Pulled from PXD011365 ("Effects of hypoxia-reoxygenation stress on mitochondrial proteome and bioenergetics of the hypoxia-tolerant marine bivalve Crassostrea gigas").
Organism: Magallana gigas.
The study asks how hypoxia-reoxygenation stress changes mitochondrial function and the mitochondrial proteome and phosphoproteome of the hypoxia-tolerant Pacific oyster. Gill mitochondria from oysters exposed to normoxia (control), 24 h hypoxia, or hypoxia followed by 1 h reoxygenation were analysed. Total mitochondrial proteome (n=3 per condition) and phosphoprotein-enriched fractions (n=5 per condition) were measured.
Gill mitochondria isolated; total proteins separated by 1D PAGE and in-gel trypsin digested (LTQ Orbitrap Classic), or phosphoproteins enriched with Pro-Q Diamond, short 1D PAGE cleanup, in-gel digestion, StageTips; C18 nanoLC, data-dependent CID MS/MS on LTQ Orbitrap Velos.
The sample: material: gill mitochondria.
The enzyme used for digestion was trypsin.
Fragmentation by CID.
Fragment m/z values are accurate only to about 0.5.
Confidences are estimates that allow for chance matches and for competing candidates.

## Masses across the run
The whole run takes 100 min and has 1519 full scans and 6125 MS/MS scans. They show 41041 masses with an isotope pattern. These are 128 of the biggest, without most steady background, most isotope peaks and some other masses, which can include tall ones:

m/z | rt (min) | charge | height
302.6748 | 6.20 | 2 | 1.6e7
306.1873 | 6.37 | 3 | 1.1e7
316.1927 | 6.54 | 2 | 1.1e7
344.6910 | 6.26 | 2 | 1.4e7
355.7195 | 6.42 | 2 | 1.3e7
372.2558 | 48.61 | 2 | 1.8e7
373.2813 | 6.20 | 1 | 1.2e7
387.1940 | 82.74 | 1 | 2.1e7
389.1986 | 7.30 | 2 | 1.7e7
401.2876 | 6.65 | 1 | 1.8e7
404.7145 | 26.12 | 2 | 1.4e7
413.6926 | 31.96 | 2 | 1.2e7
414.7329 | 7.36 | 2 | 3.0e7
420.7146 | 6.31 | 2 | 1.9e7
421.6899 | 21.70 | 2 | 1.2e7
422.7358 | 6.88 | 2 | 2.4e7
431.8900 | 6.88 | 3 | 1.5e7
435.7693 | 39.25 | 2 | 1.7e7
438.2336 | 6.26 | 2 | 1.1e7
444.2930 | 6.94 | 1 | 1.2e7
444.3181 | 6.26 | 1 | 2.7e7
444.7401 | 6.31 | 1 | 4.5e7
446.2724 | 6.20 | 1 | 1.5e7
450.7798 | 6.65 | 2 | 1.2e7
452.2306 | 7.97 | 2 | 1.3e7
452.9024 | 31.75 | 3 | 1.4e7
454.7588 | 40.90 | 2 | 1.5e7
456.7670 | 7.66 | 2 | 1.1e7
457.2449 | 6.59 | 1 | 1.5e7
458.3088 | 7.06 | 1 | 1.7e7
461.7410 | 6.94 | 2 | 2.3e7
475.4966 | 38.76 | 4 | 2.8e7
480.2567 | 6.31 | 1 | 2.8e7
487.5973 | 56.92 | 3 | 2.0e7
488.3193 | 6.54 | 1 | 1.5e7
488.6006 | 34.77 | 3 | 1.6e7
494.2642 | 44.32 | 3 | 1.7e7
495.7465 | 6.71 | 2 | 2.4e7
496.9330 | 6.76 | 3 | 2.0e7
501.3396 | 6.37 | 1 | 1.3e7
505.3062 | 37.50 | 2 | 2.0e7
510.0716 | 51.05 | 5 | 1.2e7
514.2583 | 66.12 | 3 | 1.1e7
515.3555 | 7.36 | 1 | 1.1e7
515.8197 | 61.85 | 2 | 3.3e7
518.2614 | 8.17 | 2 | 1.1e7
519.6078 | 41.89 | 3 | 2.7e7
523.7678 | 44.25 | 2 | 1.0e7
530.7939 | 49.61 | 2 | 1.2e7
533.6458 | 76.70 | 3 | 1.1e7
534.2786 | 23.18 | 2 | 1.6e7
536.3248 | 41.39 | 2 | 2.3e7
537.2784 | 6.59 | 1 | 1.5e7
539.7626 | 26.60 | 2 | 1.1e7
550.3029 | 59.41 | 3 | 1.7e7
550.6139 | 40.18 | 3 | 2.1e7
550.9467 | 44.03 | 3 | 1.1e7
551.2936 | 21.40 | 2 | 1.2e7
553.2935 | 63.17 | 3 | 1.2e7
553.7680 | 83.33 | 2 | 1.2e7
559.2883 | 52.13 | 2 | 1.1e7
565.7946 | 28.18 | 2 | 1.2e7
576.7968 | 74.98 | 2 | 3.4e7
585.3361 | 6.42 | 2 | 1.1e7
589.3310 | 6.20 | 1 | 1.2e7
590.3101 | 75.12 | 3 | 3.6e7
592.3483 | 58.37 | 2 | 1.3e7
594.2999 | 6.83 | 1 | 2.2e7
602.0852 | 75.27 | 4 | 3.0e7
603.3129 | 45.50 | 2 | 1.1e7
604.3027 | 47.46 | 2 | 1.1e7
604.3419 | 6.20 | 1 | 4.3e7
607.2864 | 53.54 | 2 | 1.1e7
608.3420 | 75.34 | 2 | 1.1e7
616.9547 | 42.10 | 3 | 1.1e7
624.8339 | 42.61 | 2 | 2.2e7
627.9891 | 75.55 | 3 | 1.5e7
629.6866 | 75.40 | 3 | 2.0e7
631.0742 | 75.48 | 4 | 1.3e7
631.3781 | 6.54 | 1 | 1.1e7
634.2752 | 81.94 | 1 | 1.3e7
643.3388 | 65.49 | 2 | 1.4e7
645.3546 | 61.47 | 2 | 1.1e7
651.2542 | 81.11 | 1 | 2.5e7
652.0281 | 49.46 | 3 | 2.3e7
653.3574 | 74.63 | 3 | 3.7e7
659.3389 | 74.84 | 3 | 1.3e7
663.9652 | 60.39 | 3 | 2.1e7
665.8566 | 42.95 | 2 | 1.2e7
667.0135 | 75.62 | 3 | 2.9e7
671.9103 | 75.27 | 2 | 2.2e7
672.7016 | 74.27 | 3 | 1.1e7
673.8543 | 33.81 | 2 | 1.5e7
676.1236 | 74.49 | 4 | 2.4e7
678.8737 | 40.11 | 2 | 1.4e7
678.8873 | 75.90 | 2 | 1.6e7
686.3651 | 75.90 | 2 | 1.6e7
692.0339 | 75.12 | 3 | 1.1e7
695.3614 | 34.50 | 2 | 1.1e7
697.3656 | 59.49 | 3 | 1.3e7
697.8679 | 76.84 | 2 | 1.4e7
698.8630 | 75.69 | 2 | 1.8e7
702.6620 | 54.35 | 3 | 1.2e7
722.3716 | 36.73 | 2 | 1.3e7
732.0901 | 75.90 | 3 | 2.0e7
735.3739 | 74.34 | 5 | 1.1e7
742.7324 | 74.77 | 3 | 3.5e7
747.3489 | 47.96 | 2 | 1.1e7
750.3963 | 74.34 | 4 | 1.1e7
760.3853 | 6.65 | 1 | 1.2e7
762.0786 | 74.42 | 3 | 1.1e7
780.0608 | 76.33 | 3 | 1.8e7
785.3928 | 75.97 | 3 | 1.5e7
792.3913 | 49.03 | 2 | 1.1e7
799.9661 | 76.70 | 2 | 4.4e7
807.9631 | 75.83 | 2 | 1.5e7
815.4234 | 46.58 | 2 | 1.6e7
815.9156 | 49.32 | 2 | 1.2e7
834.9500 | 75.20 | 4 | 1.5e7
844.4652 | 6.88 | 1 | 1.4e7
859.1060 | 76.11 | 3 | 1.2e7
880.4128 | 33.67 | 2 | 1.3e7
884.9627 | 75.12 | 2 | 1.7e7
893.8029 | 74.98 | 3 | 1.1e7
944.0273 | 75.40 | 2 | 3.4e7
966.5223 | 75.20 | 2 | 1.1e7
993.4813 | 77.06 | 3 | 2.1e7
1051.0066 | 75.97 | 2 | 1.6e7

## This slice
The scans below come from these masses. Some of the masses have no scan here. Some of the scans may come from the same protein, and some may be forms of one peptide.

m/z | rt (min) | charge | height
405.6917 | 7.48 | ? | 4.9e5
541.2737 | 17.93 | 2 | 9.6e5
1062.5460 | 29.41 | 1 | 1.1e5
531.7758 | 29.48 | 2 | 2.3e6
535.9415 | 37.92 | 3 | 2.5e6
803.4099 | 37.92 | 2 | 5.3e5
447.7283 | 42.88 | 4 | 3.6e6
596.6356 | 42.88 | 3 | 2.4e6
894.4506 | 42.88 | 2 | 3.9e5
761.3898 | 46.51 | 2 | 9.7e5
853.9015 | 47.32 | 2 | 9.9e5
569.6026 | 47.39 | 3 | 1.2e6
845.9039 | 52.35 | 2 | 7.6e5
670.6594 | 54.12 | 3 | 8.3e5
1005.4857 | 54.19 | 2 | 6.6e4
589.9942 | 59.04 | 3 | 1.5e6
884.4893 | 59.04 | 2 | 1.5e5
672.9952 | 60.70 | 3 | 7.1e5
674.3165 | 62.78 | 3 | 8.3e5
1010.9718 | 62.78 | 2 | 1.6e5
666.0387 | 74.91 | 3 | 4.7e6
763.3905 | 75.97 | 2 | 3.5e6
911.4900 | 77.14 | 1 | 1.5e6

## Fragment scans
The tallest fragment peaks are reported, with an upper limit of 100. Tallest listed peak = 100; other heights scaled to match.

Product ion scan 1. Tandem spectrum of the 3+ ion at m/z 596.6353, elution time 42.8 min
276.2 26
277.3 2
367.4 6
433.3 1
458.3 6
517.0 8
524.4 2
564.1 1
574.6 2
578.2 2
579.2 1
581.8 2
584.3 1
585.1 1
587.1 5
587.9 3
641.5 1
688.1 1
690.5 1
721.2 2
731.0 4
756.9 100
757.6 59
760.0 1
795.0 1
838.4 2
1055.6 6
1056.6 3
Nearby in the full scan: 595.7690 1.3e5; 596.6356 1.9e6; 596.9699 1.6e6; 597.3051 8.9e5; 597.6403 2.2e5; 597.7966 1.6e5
Fragment assignments: 276.2 y2 +TR, 367.4 y6++, 517.0 y9++ +ALD, 1055.6 b9, 756.9 b13++, 1056.6 b9 13C
Best hit: IRELEDALDGERDTR
Reliability: 0.90

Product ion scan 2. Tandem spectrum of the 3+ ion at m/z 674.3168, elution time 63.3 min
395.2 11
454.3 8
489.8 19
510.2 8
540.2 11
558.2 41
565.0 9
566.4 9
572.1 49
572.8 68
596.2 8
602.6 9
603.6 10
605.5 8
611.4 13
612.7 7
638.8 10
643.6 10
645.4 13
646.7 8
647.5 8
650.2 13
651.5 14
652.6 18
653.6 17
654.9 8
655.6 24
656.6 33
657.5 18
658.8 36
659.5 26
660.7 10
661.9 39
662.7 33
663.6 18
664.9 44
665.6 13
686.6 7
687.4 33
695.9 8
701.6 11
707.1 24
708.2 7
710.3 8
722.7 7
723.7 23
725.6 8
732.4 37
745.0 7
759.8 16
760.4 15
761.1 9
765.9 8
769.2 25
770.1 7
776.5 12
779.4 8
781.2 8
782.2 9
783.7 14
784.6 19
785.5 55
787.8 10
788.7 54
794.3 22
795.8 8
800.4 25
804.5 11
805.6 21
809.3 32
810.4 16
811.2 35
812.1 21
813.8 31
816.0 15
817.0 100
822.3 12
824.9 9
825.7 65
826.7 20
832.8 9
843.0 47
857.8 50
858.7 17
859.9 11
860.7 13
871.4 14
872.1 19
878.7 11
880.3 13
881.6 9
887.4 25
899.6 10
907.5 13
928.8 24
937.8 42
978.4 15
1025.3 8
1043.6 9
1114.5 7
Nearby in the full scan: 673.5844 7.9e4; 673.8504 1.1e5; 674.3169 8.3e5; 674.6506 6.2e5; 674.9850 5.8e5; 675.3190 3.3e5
Fragment assignments: 395.2 y3 +M[+15.9949]TK, 558.2 y4 +Y, 687.4 y5 +E, 800.4 y6 +L, 1043.6 y8 +DQ, 1114.5 y9 +A, 785.5 y13++, 794.3 b7, 907.5 b8 +L, 454.3 b8++, 978.4 b9 +A, 489.8 b9++, 611.4 b11++ +DQ, 732.4 b13++ +LE, 813.8 b14++ +Y, 887.4 b15++ +M[+15.9949], 937.8 b16++ +T, 878.7 y15++ or b15-H2O++
Best hit: HQDALNDLADQLEYM[+15.9949]TK
Reliability: 0.99

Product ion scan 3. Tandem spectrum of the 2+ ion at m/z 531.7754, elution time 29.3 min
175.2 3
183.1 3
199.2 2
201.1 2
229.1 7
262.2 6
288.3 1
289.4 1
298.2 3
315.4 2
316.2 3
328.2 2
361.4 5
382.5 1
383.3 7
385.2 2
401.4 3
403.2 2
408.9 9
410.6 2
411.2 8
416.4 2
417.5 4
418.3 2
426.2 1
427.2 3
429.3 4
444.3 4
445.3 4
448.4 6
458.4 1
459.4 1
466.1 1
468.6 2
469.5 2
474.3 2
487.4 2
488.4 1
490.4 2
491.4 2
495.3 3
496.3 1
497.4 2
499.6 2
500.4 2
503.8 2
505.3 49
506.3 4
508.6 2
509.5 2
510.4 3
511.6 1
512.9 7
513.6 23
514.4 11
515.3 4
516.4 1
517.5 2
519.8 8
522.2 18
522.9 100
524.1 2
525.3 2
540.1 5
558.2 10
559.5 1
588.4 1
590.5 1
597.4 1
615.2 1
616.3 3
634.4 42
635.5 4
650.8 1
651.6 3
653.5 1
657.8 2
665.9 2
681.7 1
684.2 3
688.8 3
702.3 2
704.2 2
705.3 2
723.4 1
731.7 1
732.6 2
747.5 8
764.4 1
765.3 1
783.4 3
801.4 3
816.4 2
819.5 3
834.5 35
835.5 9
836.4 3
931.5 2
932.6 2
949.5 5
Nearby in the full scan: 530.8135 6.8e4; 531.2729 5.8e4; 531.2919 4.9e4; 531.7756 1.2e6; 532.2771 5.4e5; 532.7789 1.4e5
Fragment assignments: 175.2 y1 +R, 262.2 y2 +S, 361.4 y3 +V, 448.4 y4 +S, 505.3 y5 +G, 634.4 y6 +E, 747.5 y7 +L, 834.5 y8 +S, 949.5 y9 +D, 229.1 b2 +ID, 316.2 b3 +S, 429.3 b4 +L, 558.2 b5 +E, 702.3 b7 +GS, 801.4 b8 +V, 616.3 y6-H2O, 408.9 y8-H2O++, 932.6 y9-NH3, 298.2 b3-H2O, 411.2 b4-H2O, 783.4 b8-H2O, 201.1 a2, 522.9 precursor-H2O++, 506.3 y5 13C, 635.5 y6 13C, 835.5 y8 13C
Best hit: IDSLEGSVSR
Reliability: 0.99

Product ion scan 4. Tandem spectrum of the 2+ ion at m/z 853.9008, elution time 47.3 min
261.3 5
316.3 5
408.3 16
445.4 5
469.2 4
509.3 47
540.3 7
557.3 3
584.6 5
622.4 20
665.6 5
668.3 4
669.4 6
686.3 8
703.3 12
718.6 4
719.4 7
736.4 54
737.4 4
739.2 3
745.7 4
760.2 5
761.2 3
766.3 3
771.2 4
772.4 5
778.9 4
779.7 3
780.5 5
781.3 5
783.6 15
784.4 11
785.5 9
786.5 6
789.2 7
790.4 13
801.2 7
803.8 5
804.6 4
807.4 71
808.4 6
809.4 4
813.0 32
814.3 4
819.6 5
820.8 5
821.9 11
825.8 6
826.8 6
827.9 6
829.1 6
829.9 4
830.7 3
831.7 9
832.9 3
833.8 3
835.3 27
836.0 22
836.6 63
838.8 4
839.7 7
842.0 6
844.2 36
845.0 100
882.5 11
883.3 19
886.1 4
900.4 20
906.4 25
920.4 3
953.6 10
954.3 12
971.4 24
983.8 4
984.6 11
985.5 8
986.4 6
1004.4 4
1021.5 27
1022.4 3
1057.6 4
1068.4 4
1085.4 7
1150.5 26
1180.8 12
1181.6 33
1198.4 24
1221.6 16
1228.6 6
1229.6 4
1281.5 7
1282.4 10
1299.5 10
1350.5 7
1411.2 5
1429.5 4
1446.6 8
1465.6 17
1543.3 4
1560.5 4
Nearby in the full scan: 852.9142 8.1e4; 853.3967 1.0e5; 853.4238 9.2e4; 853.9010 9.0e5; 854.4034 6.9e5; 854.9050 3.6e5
Fragment assignments: 261.3 y2 +NK, 408.3 y3 +M[+15.9949], 509.3 y4 +T, 622.4 y5 +L, 736.4 y6 +N, 807.4 y7 +A, 906.4 y8 +V, 1021.5 y9 +D, 1150.5 y10 +E, 1221.6 y11 +A, 1465.6 y13 +DE, 557.3 b5, 686.3 b6 +E, 801.2 b7 +D, 900.4 b8 +V, 971.4 b9 +A, 1085.4 b10 +N, 1198.4 b11 +L, 1299.5 b12 +T, 1446.6 b13 +M[+15.9949], 790.4 y7-NH3, 1004.4 y9-NH3, 469.2 b4-NH3, 540.3 b5-NH3, 668.3 b6-H2O, 669.4 b6-NH3, 882.5 b8-H2O, 883.3 b8-NH3, 1068.4 b10-NH3, 1181.6 b11-NH3, 1281.5 b12-H2O, 1429.5 b13-NH3, 845.0 precursor-H2O++, 737.4 y6 13C, 808.4 y7 13C, 1022.4 y9 13C
Best hit: QIDEAEDVANLTM[+15.9949]NK
Reliability: 0.99

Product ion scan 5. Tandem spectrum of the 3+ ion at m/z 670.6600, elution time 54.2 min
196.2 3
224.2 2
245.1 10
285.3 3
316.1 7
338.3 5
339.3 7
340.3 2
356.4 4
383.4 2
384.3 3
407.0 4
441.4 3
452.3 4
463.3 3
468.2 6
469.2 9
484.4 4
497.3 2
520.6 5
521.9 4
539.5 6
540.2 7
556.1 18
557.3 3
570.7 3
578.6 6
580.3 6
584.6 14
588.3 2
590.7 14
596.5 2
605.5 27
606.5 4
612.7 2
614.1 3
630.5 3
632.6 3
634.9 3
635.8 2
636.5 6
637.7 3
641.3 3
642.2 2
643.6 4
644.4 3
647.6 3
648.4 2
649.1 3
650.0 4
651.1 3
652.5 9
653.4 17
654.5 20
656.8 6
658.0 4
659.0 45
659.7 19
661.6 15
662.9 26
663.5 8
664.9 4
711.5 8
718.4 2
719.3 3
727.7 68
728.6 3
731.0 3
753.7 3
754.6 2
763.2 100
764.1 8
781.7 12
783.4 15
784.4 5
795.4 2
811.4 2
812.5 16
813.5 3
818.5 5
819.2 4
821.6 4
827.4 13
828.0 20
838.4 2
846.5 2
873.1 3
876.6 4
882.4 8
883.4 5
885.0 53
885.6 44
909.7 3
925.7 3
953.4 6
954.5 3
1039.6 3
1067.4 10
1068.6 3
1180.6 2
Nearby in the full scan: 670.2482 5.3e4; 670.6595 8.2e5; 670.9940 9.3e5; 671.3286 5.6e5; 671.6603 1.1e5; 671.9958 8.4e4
Against scan 4, this peptide measures about 303.17 Da heavier. Shifted by that mass: that scan's y3 to 711.5 (y5 here), y4 to 812.5 (y6 here), y6 to 1039.6 (y8 here).
Fragment assignments: 338.3 y2 +YR, 580.3 y4 +NK, 711.5 y5 +M, 812.5 y6 +T, 1039.6 y8 +NL, 556.1 y9++ +A, 605.5 y10++ +V, 662.9 y11++ +D, 727.7 y12++ +E, 763.2 y13++ +A, 827.4 y14++ +E, 885.0 y15++ +D, 469.2 b4-NH3, 783.4 b7-H2O, 882.4 b8-H2O, 1067.4 b10-H2O, 590.7 b11-H2O++ or y15+++, 784.4 b7-H2O 13C, 813.5 y6 13C, 883.4 b8-H2O 13C, 1068.6 b10-H2O 13C
Best hit: QIDEAEDVANLTMNKYR
Reliability: 0.99

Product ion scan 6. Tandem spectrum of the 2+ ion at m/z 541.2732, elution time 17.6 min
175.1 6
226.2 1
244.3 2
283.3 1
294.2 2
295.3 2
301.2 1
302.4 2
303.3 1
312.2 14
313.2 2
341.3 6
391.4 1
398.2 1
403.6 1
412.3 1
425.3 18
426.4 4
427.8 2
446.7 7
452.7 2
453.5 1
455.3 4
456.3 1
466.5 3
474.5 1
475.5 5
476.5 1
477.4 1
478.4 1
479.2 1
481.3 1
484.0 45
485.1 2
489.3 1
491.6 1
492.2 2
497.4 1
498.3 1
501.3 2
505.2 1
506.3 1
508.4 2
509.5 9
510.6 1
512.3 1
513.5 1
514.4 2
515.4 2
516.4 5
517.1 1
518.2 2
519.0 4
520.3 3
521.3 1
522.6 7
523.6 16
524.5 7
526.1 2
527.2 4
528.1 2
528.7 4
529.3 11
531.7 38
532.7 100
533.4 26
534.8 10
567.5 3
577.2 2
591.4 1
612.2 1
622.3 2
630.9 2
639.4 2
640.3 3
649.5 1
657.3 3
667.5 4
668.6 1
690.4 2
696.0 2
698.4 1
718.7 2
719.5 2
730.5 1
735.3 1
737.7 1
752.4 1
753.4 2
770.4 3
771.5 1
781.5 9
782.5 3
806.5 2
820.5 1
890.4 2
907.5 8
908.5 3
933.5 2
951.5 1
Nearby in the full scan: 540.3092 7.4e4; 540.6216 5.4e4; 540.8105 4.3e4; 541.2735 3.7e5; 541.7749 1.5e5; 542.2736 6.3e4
Fragment assignments: -
Best hit: not identified

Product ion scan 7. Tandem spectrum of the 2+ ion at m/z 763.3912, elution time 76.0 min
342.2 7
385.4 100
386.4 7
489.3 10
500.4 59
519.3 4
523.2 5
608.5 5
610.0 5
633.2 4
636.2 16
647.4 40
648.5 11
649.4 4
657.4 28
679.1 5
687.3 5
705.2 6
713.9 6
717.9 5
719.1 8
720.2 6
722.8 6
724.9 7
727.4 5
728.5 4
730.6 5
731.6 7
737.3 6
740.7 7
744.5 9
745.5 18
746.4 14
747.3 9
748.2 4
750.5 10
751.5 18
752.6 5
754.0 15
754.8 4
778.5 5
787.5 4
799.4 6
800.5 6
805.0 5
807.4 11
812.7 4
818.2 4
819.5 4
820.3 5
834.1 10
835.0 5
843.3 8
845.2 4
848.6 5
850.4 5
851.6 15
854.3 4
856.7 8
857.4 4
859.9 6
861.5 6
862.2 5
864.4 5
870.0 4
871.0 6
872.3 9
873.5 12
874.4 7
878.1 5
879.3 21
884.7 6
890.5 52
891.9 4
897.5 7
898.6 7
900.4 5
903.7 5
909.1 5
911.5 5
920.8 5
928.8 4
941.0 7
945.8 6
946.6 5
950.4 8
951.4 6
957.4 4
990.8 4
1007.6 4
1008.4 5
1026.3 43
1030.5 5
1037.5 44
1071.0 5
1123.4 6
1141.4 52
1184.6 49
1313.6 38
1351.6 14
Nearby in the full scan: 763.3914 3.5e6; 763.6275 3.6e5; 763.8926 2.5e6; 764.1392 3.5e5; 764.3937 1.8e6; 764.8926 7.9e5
Fragment assignments: 385.4 y3 +PLR, 500.4 y4 +D, 647.4 y5 +F, 890.5 y7 +QD, 1037.5 y8 +F, 1184.6 y9 +F, 1313.6 y10 +E, 657.4 y10++, 342.2 b3 +VIE, 489.3 b4 +F, 636.2 b5 +F, 879.3 b7 +QD, 1026.3 b8 +F, 1141.4 b9 +D, 1351.6 b11 +PL, 745.5 y6-NH3, 872.3 y7-H2O, 873.5 y7-NH3, 861.5 b7-H2O, 386.4 y3 13C, 648.5 y5 13C, 874.4 y7-NH3 13C
Best hit: VIEFFQDFDPLR
Reliability: 0.99

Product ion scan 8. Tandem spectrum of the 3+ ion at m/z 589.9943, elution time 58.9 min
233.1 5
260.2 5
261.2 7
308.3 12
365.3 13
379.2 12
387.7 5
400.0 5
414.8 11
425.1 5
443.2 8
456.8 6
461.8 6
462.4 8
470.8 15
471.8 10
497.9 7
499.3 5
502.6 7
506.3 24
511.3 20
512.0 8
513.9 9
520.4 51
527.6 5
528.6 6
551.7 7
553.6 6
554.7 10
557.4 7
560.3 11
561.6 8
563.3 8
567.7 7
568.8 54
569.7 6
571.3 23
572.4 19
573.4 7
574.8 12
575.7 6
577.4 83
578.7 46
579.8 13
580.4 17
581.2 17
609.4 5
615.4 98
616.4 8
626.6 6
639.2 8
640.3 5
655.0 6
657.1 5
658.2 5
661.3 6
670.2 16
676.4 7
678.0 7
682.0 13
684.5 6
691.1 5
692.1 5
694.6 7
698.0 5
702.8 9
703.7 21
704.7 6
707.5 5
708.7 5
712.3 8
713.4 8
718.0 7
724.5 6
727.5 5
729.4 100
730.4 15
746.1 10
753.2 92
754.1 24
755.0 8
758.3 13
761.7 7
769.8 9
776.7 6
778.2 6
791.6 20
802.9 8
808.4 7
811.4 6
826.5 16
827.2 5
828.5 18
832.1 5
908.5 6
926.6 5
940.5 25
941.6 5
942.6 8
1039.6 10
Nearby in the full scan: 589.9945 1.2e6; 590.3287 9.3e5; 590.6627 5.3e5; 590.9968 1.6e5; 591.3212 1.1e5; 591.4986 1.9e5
Fragment assignments: 260.2 y2 +LK, 615.4 y5 +PEE, 308.3 y5++, 729.4 y6 +N, 365.3 y6++, 828.5 y7 +V, 414.8 y7++, 942.6 y8 +N, 713.4 b6, 826.5 b7 +L, 940.5 b8 +N, 470.8 b8++, 1039.6 b9 +V, 520.4 b9++, 577.4 b10++ +N, 511.3 b9-H2O++, 746.1 b13-H2O++, 568.8 b10-H2O++ or b10-NH3++, 616.4 y5 13C, 730.4 y6 13C, 941.6 b8 13C
Best hit: VLHYLSLNVNPEELK
Reliability: 0.99

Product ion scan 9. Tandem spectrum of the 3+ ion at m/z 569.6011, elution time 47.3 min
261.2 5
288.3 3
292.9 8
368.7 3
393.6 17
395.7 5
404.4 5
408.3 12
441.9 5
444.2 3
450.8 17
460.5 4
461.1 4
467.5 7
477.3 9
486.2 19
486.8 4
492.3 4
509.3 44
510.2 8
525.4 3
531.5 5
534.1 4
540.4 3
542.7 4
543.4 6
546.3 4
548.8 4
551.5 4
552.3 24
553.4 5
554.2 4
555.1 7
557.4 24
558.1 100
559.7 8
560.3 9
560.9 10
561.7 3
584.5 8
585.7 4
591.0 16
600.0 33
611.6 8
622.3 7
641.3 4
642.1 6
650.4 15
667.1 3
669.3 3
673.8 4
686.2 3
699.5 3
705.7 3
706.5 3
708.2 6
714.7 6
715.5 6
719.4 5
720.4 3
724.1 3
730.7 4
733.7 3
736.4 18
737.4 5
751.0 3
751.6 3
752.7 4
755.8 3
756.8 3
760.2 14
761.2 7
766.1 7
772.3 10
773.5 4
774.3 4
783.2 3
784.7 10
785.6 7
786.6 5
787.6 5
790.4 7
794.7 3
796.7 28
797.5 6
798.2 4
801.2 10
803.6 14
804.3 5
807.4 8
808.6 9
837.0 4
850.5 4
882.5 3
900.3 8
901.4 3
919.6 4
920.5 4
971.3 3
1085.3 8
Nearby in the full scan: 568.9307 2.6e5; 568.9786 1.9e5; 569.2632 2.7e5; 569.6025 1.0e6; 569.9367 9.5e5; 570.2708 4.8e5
Same neutral mass as scan 4, in a different charge state and at about the same time. The peaks in common include that scan's b5, b7, y2, y3, y4, y5, y6 and y7.
Fragment assignments: 261.2 y2 +NK, 408.3 y3 +M[+15.9949], 509.3 y4 +T, 622.3 y5 +L, 736.4 y6 +N, 807.4 y7 +A, 611.6 y11++, 557.4 b5, 801.2 b7 +ED, 450.8 b8++ +V, 600.0 b11++ +ANL, 650.4 b12++ +T, 477.3 b9-H2O++, 591.0 b11-H2O++, 486.2 b4 or b9++, 510.2 y4 13C, 737.4 y6 13C
Best hit: QIDEAEDVANLTM[+15.9949]NK
Reliability: 0.99

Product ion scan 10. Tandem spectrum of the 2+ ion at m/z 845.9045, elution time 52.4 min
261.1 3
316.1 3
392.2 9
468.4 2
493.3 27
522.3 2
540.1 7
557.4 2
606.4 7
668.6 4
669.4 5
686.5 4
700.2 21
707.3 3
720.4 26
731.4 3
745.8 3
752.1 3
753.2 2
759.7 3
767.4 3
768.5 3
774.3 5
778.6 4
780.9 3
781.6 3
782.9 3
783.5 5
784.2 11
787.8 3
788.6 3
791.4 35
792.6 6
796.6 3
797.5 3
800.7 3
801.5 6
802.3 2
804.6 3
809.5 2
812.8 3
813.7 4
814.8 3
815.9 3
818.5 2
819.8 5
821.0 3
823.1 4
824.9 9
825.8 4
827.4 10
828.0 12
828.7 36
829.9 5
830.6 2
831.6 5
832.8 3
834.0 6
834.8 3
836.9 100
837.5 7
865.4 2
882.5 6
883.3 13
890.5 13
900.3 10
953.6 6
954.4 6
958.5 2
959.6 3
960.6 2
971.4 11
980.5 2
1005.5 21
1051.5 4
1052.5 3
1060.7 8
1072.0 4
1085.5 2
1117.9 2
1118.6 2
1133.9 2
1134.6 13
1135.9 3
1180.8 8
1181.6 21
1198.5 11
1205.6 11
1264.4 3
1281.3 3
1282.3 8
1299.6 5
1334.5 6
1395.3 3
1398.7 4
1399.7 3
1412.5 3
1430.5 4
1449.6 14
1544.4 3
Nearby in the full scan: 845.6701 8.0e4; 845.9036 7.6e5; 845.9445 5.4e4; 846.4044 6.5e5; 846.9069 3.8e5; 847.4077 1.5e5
Against scan 9, this peptide measures about 15.99 Da lighter. Recurring here: that scan's b5 and y2. Shifted by that mass: scan 9's y3 to 392.2, y4 to 493.3, y5 to 606.4, y6 to 720.4, y7 to 791.4.
Fragment assignments: 261.1 y2 +NK, 392.2 y3 +M, 493.3 y4 +T, 606.4 y5 +L, 720.4 y6 +N, 791.4 y7 +A, 890.5 y8 +V, 1005.5 y9 +D, 1134.6 y10 +E, 1205.6 y11 +A, 1449.6 y13 +DE, 557.4 b5, 900.3 b8 +EDV, 971.4 b9 +A, 1085.5 b10 +N, 1198.5 b11 +L, 1299.6 b12 +T, 774.3 y7-NH3, 669.4 b6-NH3, 882.5 b8-H2O, 883.3 b8-NH3, 954.4 b9-NH3, 1181.6 b11-NH3, 836.9 precursor-H2O++, 792.6 y7 13C
Best hit: QIDEAEDVANLTMNK
Reliability: 0.99

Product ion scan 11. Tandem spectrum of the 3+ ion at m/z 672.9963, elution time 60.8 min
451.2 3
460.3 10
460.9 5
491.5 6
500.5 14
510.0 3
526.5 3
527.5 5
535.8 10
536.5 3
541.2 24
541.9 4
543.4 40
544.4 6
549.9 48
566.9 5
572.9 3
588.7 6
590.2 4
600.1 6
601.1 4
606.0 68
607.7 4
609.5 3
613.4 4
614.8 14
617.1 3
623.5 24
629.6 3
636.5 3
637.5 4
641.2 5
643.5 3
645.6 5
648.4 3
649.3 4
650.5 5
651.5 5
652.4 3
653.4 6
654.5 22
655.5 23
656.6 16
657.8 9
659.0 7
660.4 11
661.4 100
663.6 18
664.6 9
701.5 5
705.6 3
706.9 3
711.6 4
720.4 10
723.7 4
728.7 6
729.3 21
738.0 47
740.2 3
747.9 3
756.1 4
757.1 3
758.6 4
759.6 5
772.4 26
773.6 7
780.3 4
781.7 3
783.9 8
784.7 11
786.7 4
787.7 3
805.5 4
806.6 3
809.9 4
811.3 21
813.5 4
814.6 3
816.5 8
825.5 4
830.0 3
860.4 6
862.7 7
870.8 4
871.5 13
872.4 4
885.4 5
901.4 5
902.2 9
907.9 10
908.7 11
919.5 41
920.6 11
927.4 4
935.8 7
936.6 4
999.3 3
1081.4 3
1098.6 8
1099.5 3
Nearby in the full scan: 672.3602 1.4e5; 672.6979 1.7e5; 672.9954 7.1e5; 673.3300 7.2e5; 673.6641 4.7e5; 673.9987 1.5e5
Fragment assignments: 543.4 y5, 772.4 y7 +TQ, 919.5 y8 +F, 460.3 y8++, 885.4 b7, 999.3 b8 +N, 500.5 b8++, 549.9 b9++ +V, 623.5 b10++ +F, 738.0 b12++ +TQ, 871.5 b15++ or y15++, 544.4 y5 13C, 773.6 y7 13C, 920.6 y8 13C
Best hit: QFHDDIENVFTQPGLEK
Reliability: 0.99

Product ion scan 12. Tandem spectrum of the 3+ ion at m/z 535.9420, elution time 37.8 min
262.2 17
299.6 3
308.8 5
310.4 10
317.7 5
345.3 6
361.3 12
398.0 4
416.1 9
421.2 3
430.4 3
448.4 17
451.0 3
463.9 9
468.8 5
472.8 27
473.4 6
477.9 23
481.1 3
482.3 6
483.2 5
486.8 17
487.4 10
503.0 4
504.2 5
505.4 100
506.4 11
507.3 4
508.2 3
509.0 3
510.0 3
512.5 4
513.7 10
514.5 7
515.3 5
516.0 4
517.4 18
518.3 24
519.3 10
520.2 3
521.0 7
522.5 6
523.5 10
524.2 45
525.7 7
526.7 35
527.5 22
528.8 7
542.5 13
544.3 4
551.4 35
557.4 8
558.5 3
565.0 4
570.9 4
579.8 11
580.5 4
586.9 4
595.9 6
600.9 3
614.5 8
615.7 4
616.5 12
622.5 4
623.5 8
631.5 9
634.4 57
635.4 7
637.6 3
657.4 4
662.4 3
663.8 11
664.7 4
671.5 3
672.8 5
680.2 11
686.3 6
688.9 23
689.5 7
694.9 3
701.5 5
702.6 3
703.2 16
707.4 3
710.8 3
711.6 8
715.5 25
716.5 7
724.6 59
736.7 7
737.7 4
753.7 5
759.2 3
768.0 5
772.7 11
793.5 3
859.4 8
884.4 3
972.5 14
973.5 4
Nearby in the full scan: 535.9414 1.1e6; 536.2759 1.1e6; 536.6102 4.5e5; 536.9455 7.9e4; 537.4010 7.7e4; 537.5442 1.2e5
Against scan 3, the neutral mass is about 543.27 Da heavier. The peaks in common include scan 3's y2, y3, y4, y5 and y6. Moved by the same mass: that scan's b3 to 859.4 (b9 here), b4 to 972.5 (b10 here).
Fragment assignments: 262.2 y2 +SR, 361.3 y3 +V, 448.4 y4 +S, 505.4 y5 +G, 634.4 y6 +E, 631.5 y12++, 688.9 y13++ +D, 724.6 y14++ +A, 544.3 b6, 657.4 b7 +I, 859.4 b9 +DS, 972.5 b10 +L, 486.8 b10++, 551.4 b11++ +E, 579.8 b12++ +G, 715.5 y14-H2O++, 542.5 b11-H2O++, 663.8 b14-H2O++, 506.4 y5 13C, 635.4 y6 13C, 973.5 b10 13C
Best hit: ASADAKIDSLEGSVSR
Reliability: 0.99

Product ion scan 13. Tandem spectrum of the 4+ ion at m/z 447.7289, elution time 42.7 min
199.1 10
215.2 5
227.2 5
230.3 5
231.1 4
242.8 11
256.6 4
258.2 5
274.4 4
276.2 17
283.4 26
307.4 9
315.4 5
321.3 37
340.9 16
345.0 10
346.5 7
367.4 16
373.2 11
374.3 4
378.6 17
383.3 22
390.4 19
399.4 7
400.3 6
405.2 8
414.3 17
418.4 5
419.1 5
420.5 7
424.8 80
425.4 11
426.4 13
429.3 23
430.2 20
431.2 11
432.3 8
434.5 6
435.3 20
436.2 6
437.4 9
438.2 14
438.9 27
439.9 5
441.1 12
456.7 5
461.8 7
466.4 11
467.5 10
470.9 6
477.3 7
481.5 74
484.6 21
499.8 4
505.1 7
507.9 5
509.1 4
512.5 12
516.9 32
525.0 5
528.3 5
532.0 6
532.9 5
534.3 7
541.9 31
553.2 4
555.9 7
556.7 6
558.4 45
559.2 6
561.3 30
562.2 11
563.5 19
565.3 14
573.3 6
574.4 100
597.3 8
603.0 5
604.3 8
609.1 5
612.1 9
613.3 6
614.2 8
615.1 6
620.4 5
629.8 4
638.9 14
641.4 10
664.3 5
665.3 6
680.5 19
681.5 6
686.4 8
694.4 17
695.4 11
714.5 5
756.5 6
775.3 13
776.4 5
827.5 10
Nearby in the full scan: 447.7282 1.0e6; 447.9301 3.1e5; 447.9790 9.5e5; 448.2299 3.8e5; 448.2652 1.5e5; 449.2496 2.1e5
Same neutral mass as scan 1, in a different charge state and at about the same time. Shared peaks include that scan's y2, y6++ and y9++.
Fragment assignments: 276.2 y2 +TR, 367.4 y6++, 424.8 y7++ +D, 481.5 y8++ +L, 516.9 y9++ +A, 574.4 y10++ +D, 638.9 y11++ +E, 426.4 y11+++, 512.5 b4, 641.4 b5 +E, 827.5 b7 +DA, 414.3 b7++, 373.2 y3-H2O, 321.3 b5++ or y8+++
Best hit: IRELEDALDGERDTR
Reliability: 0.99

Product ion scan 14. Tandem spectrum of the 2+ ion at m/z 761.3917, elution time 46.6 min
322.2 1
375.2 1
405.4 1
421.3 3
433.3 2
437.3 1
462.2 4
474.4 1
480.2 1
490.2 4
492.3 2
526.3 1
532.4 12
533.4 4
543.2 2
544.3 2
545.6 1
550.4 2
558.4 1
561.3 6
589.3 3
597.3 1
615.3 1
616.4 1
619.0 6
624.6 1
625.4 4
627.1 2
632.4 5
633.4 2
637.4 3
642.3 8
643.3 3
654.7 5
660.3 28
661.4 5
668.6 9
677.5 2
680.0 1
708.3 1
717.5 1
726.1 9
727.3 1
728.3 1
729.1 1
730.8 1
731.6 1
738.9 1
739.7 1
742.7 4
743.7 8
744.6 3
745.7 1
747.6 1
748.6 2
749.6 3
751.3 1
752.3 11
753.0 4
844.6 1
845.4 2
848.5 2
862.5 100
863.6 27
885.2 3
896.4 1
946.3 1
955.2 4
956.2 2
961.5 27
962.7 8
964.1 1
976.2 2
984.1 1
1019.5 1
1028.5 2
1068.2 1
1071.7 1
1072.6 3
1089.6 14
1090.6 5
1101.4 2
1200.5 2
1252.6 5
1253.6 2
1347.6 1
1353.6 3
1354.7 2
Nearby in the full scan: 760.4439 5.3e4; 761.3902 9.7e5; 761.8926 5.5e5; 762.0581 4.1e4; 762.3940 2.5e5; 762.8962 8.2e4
Fragment assignments: 421.3 y3 +VFR, 637.4 y5 +SE, 862.5 y7 +PQ, 961.5 y8 +V, 1089.6 y9 +Q, 1252.6 y10 +Y, 1353.6 y11 +T, 726.1 y12++ +P, 561.3 b5, 660.3 b6 +V, 532.4 y4-H2O, 1072.6 y9-NH3, 668.6 y11-H2O++, 544.3 b5-NH3, 642.3 b6-H2O, 632.4 a6, 752.3 precursor-H2O++, 661.4 b6 13C, 863.6 y7 13C, 962.7 y8 13C, 1090.6 y9 13C, 1253.6 y10 13C, 1354.7 y11 13C
Best hit: APTYQVPQSEVFR
Reliability: 0.99

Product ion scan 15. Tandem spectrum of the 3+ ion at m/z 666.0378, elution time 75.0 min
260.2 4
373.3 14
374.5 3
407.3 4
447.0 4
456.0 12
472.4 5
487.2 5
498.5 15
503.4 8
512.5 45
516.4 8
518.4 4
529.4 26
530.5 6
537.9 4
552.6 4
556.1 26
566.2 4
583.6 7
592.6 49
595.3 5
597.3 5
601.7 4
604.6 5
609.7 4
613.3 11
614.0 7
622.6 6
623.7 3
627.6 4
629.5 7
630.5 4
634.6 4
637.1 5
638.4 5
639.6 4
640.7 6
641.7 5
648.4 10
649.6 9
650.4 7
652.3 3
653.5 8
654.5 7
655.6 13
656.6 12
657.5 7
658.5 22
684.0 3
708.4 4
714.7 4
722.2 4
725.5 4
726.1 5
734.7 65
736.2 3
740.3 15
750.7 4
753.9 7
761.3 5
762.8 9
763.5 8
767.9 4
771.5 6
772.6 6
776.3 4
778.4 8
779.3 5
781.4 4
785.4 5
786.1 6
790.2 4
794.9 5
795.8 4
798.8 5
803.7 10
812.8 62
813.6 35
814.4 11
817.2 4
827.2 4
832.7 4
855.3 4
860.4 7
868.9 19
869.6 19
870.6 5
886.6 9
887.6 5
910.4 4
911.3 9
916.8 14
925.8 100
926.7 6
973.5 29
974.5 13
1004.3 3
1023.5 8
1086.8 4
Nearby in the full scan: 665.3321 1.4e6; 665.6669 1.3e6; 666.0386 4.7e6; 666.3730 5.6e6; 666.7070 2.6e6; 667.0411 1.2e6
Fragment assignments: 260.2 y2 +IK, 373.3 y3 +L, 472.4 y4 +V, 529.4 y5 +G, 658.5 y6 +E, 771.5 y7 +L, 886.6 y8 +D, 973.5 y9 +S, 592.6 y11++ +PI, 597.3 b5, 456.0 b8++ +TDP, 1023.5 b9 +I, 512.5 b9++, 556.1 b10++ +S, 613.3 b11++ +D, 734.7 b13++ +LE, 762.8 b14++ +G, 812.8 b15++ +V, 868.9 b16++ +L, 925.8 b17++ +I, 503.4 b9-H2O++, 803.7 b15-H2O++, 916.8 b17-H2O++, 530.5 y5 13C, 887.6 y8 13C, 974.5 y9 13C
Best hit: TRLPETDPISDLEGVLIK
Reliability: 0.99

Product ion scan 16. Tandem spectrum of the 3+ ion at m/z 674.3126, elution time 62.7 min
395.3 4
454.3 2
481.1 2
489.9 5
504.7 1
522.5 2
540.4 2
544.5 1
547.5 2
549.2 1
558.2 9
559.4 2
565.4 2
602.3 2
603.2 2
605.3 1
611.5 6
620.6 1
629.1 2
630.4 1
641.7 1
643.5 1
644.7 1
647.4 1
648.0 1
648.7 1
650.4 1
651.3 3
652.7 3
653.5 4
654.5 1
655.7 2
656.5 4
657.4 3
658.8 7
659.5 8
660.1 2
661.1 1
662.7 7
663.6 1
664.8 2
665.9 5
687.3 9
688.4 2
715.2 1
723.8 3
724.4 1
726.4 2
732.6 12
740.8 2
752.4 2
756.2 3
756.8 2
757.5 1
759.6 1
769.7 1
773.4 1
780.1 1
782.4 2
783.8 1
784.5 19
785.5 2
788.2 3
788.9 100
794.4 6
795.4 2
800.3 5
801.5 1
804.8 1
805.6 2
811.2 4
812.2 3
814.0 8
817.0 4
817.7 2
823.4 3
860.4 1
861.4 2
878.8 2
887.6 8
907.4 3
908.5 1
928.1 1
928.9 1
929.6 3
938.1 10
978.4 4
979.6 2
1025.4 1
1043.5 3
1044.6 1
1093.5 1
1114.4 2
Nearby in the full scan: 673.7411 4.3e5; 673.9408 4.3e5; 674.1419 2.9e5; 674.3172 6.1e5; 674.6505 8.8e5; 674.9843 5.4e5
The same precursor as scan 2. The peaks in common include scan 2's b14++, b15++, b16++, y3, y4, y5, y6 and y8.
Fragment assignments: 395.3 y3 +M[+15.9949]TK, 558.2 y4 +Y, 687.3 y5 +E, 800.3 y6 +L, 1043.5 y8 +DQ, 794.4 b7, 907.4 b8 +L, 454.3 b8++, 978.4 b9 +A, 489.9 b9++, 611.5 b11++ +DQ, 732.6 b13++ +LE, 814.0 b14++ +Y, 887.6 b15++ +M[+15.9949], 938.1 b16++ +T, 782.4 y6-H2O, 559.4 y4 13C, 688.4 y5 13C, 795.4 b7 13C, 908.5 b8 13C, 979.6 b9 13C, 1044.6 y8 13C
Best hit: HQDALNDLADQLEYM[+15.9949]TK
Reliability: 0.99

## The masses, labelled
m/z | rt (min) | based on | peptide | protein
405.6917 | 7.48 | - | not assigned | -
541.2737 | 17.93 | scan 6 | not assigned | -
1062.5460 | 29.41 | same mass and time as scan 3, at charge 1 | IDSLEGSVSR | Paramyosin (K1QTC1)
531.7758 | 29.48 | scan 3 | IDSLEGSVSR | Paramyosin (K1QTC1)
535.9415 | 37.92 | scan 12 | ASADAKIDSLEGSVSR | Paramyosin (K1QTC1)
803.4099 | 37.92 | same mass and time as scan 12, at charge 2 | ASADAKIDSLEGSVSR | Paramyosin (K1QTC1)
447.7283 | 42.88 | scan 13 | IRELEDALDGERDTR | Paramyosin (K1QTC1)
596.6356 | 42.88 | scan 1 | IRELEDALDGERDTR | Paramyosin (K1QTC1)
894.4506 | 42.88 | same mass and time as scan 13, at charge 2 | IRELEDALDGERDTR | Paramyosin (K1QTC1)
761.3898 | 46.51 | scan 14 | APTYQVPQSEVFR | EF-hand domain-containing protein (K1PW59)
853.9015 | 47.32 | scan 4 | QIDEAEDVANLTM[+15.9949]NK | a variant or close relative of Paramyosin (K1QTC1)
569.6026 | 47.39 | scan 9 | QIDEAEDVANLTM[+15.9949]NK | a variant or close relative of Paramyosin (K1QTC1)
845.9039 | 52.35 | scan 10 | QIDEAEDVANLTMNK | a variant or close relative of Paramyosin (K1QTC1)
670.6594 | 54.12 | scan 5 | QIDEAEDVANLTMNKYR | a variant or close relative of Paramyosin (K1QTC1)
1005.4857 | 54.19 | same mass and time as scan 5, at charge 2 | QIDEAEDVANLTMNKYR | a variant or close relative of Paramyosin (K1QTC1)
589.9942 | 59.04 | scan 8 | VLHYLSLNVNPEELK | EF-hand domain-containing protein (K1PW59)
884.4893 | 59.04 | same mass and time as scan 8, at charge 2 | VLHYLSLNVNPEELK | EF-hand domain-containing protein (K1PW59)
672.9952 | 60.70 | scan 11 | QFHDDIENVFTQPGLEK | EF-hand domain-containing protein (K1PW59)
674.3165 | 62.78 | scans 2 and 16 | HQDALNDLADQLEYM[+15.9949]TK | Paramyosin (K1QTC1)
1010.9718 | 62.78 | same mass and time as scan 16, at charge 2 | HQDALNDLADQLEYM[+15.9949]TK | Paramyosin (K1QTC1)
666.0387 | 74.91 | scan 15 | TRLPETDPISDLEGVLIK | EF-hand domain-containing protein (K1PW59)
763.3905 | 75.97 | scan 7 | VIEFFQDFDPLR | EF-hand domain-containing protein (K1PW59)
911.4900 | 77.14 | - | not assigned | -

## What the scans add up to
- Scans 1, 2, 3, 4, 5, 9, 10, 12, 13 and 16: 6 peptides of Paramyosin (CGI_10001653, K1QTC1, Magallana gigas) or of its close relatives.
- Scans 7, 8, 11, 14 and 15: 5 peptides of EF-hand domain-containing protein (CGI_10020924, K1PW59, Magallana gigas). These scans cover residues 431-445, 524-535, 586-615 and 735-752 of its 957 residues.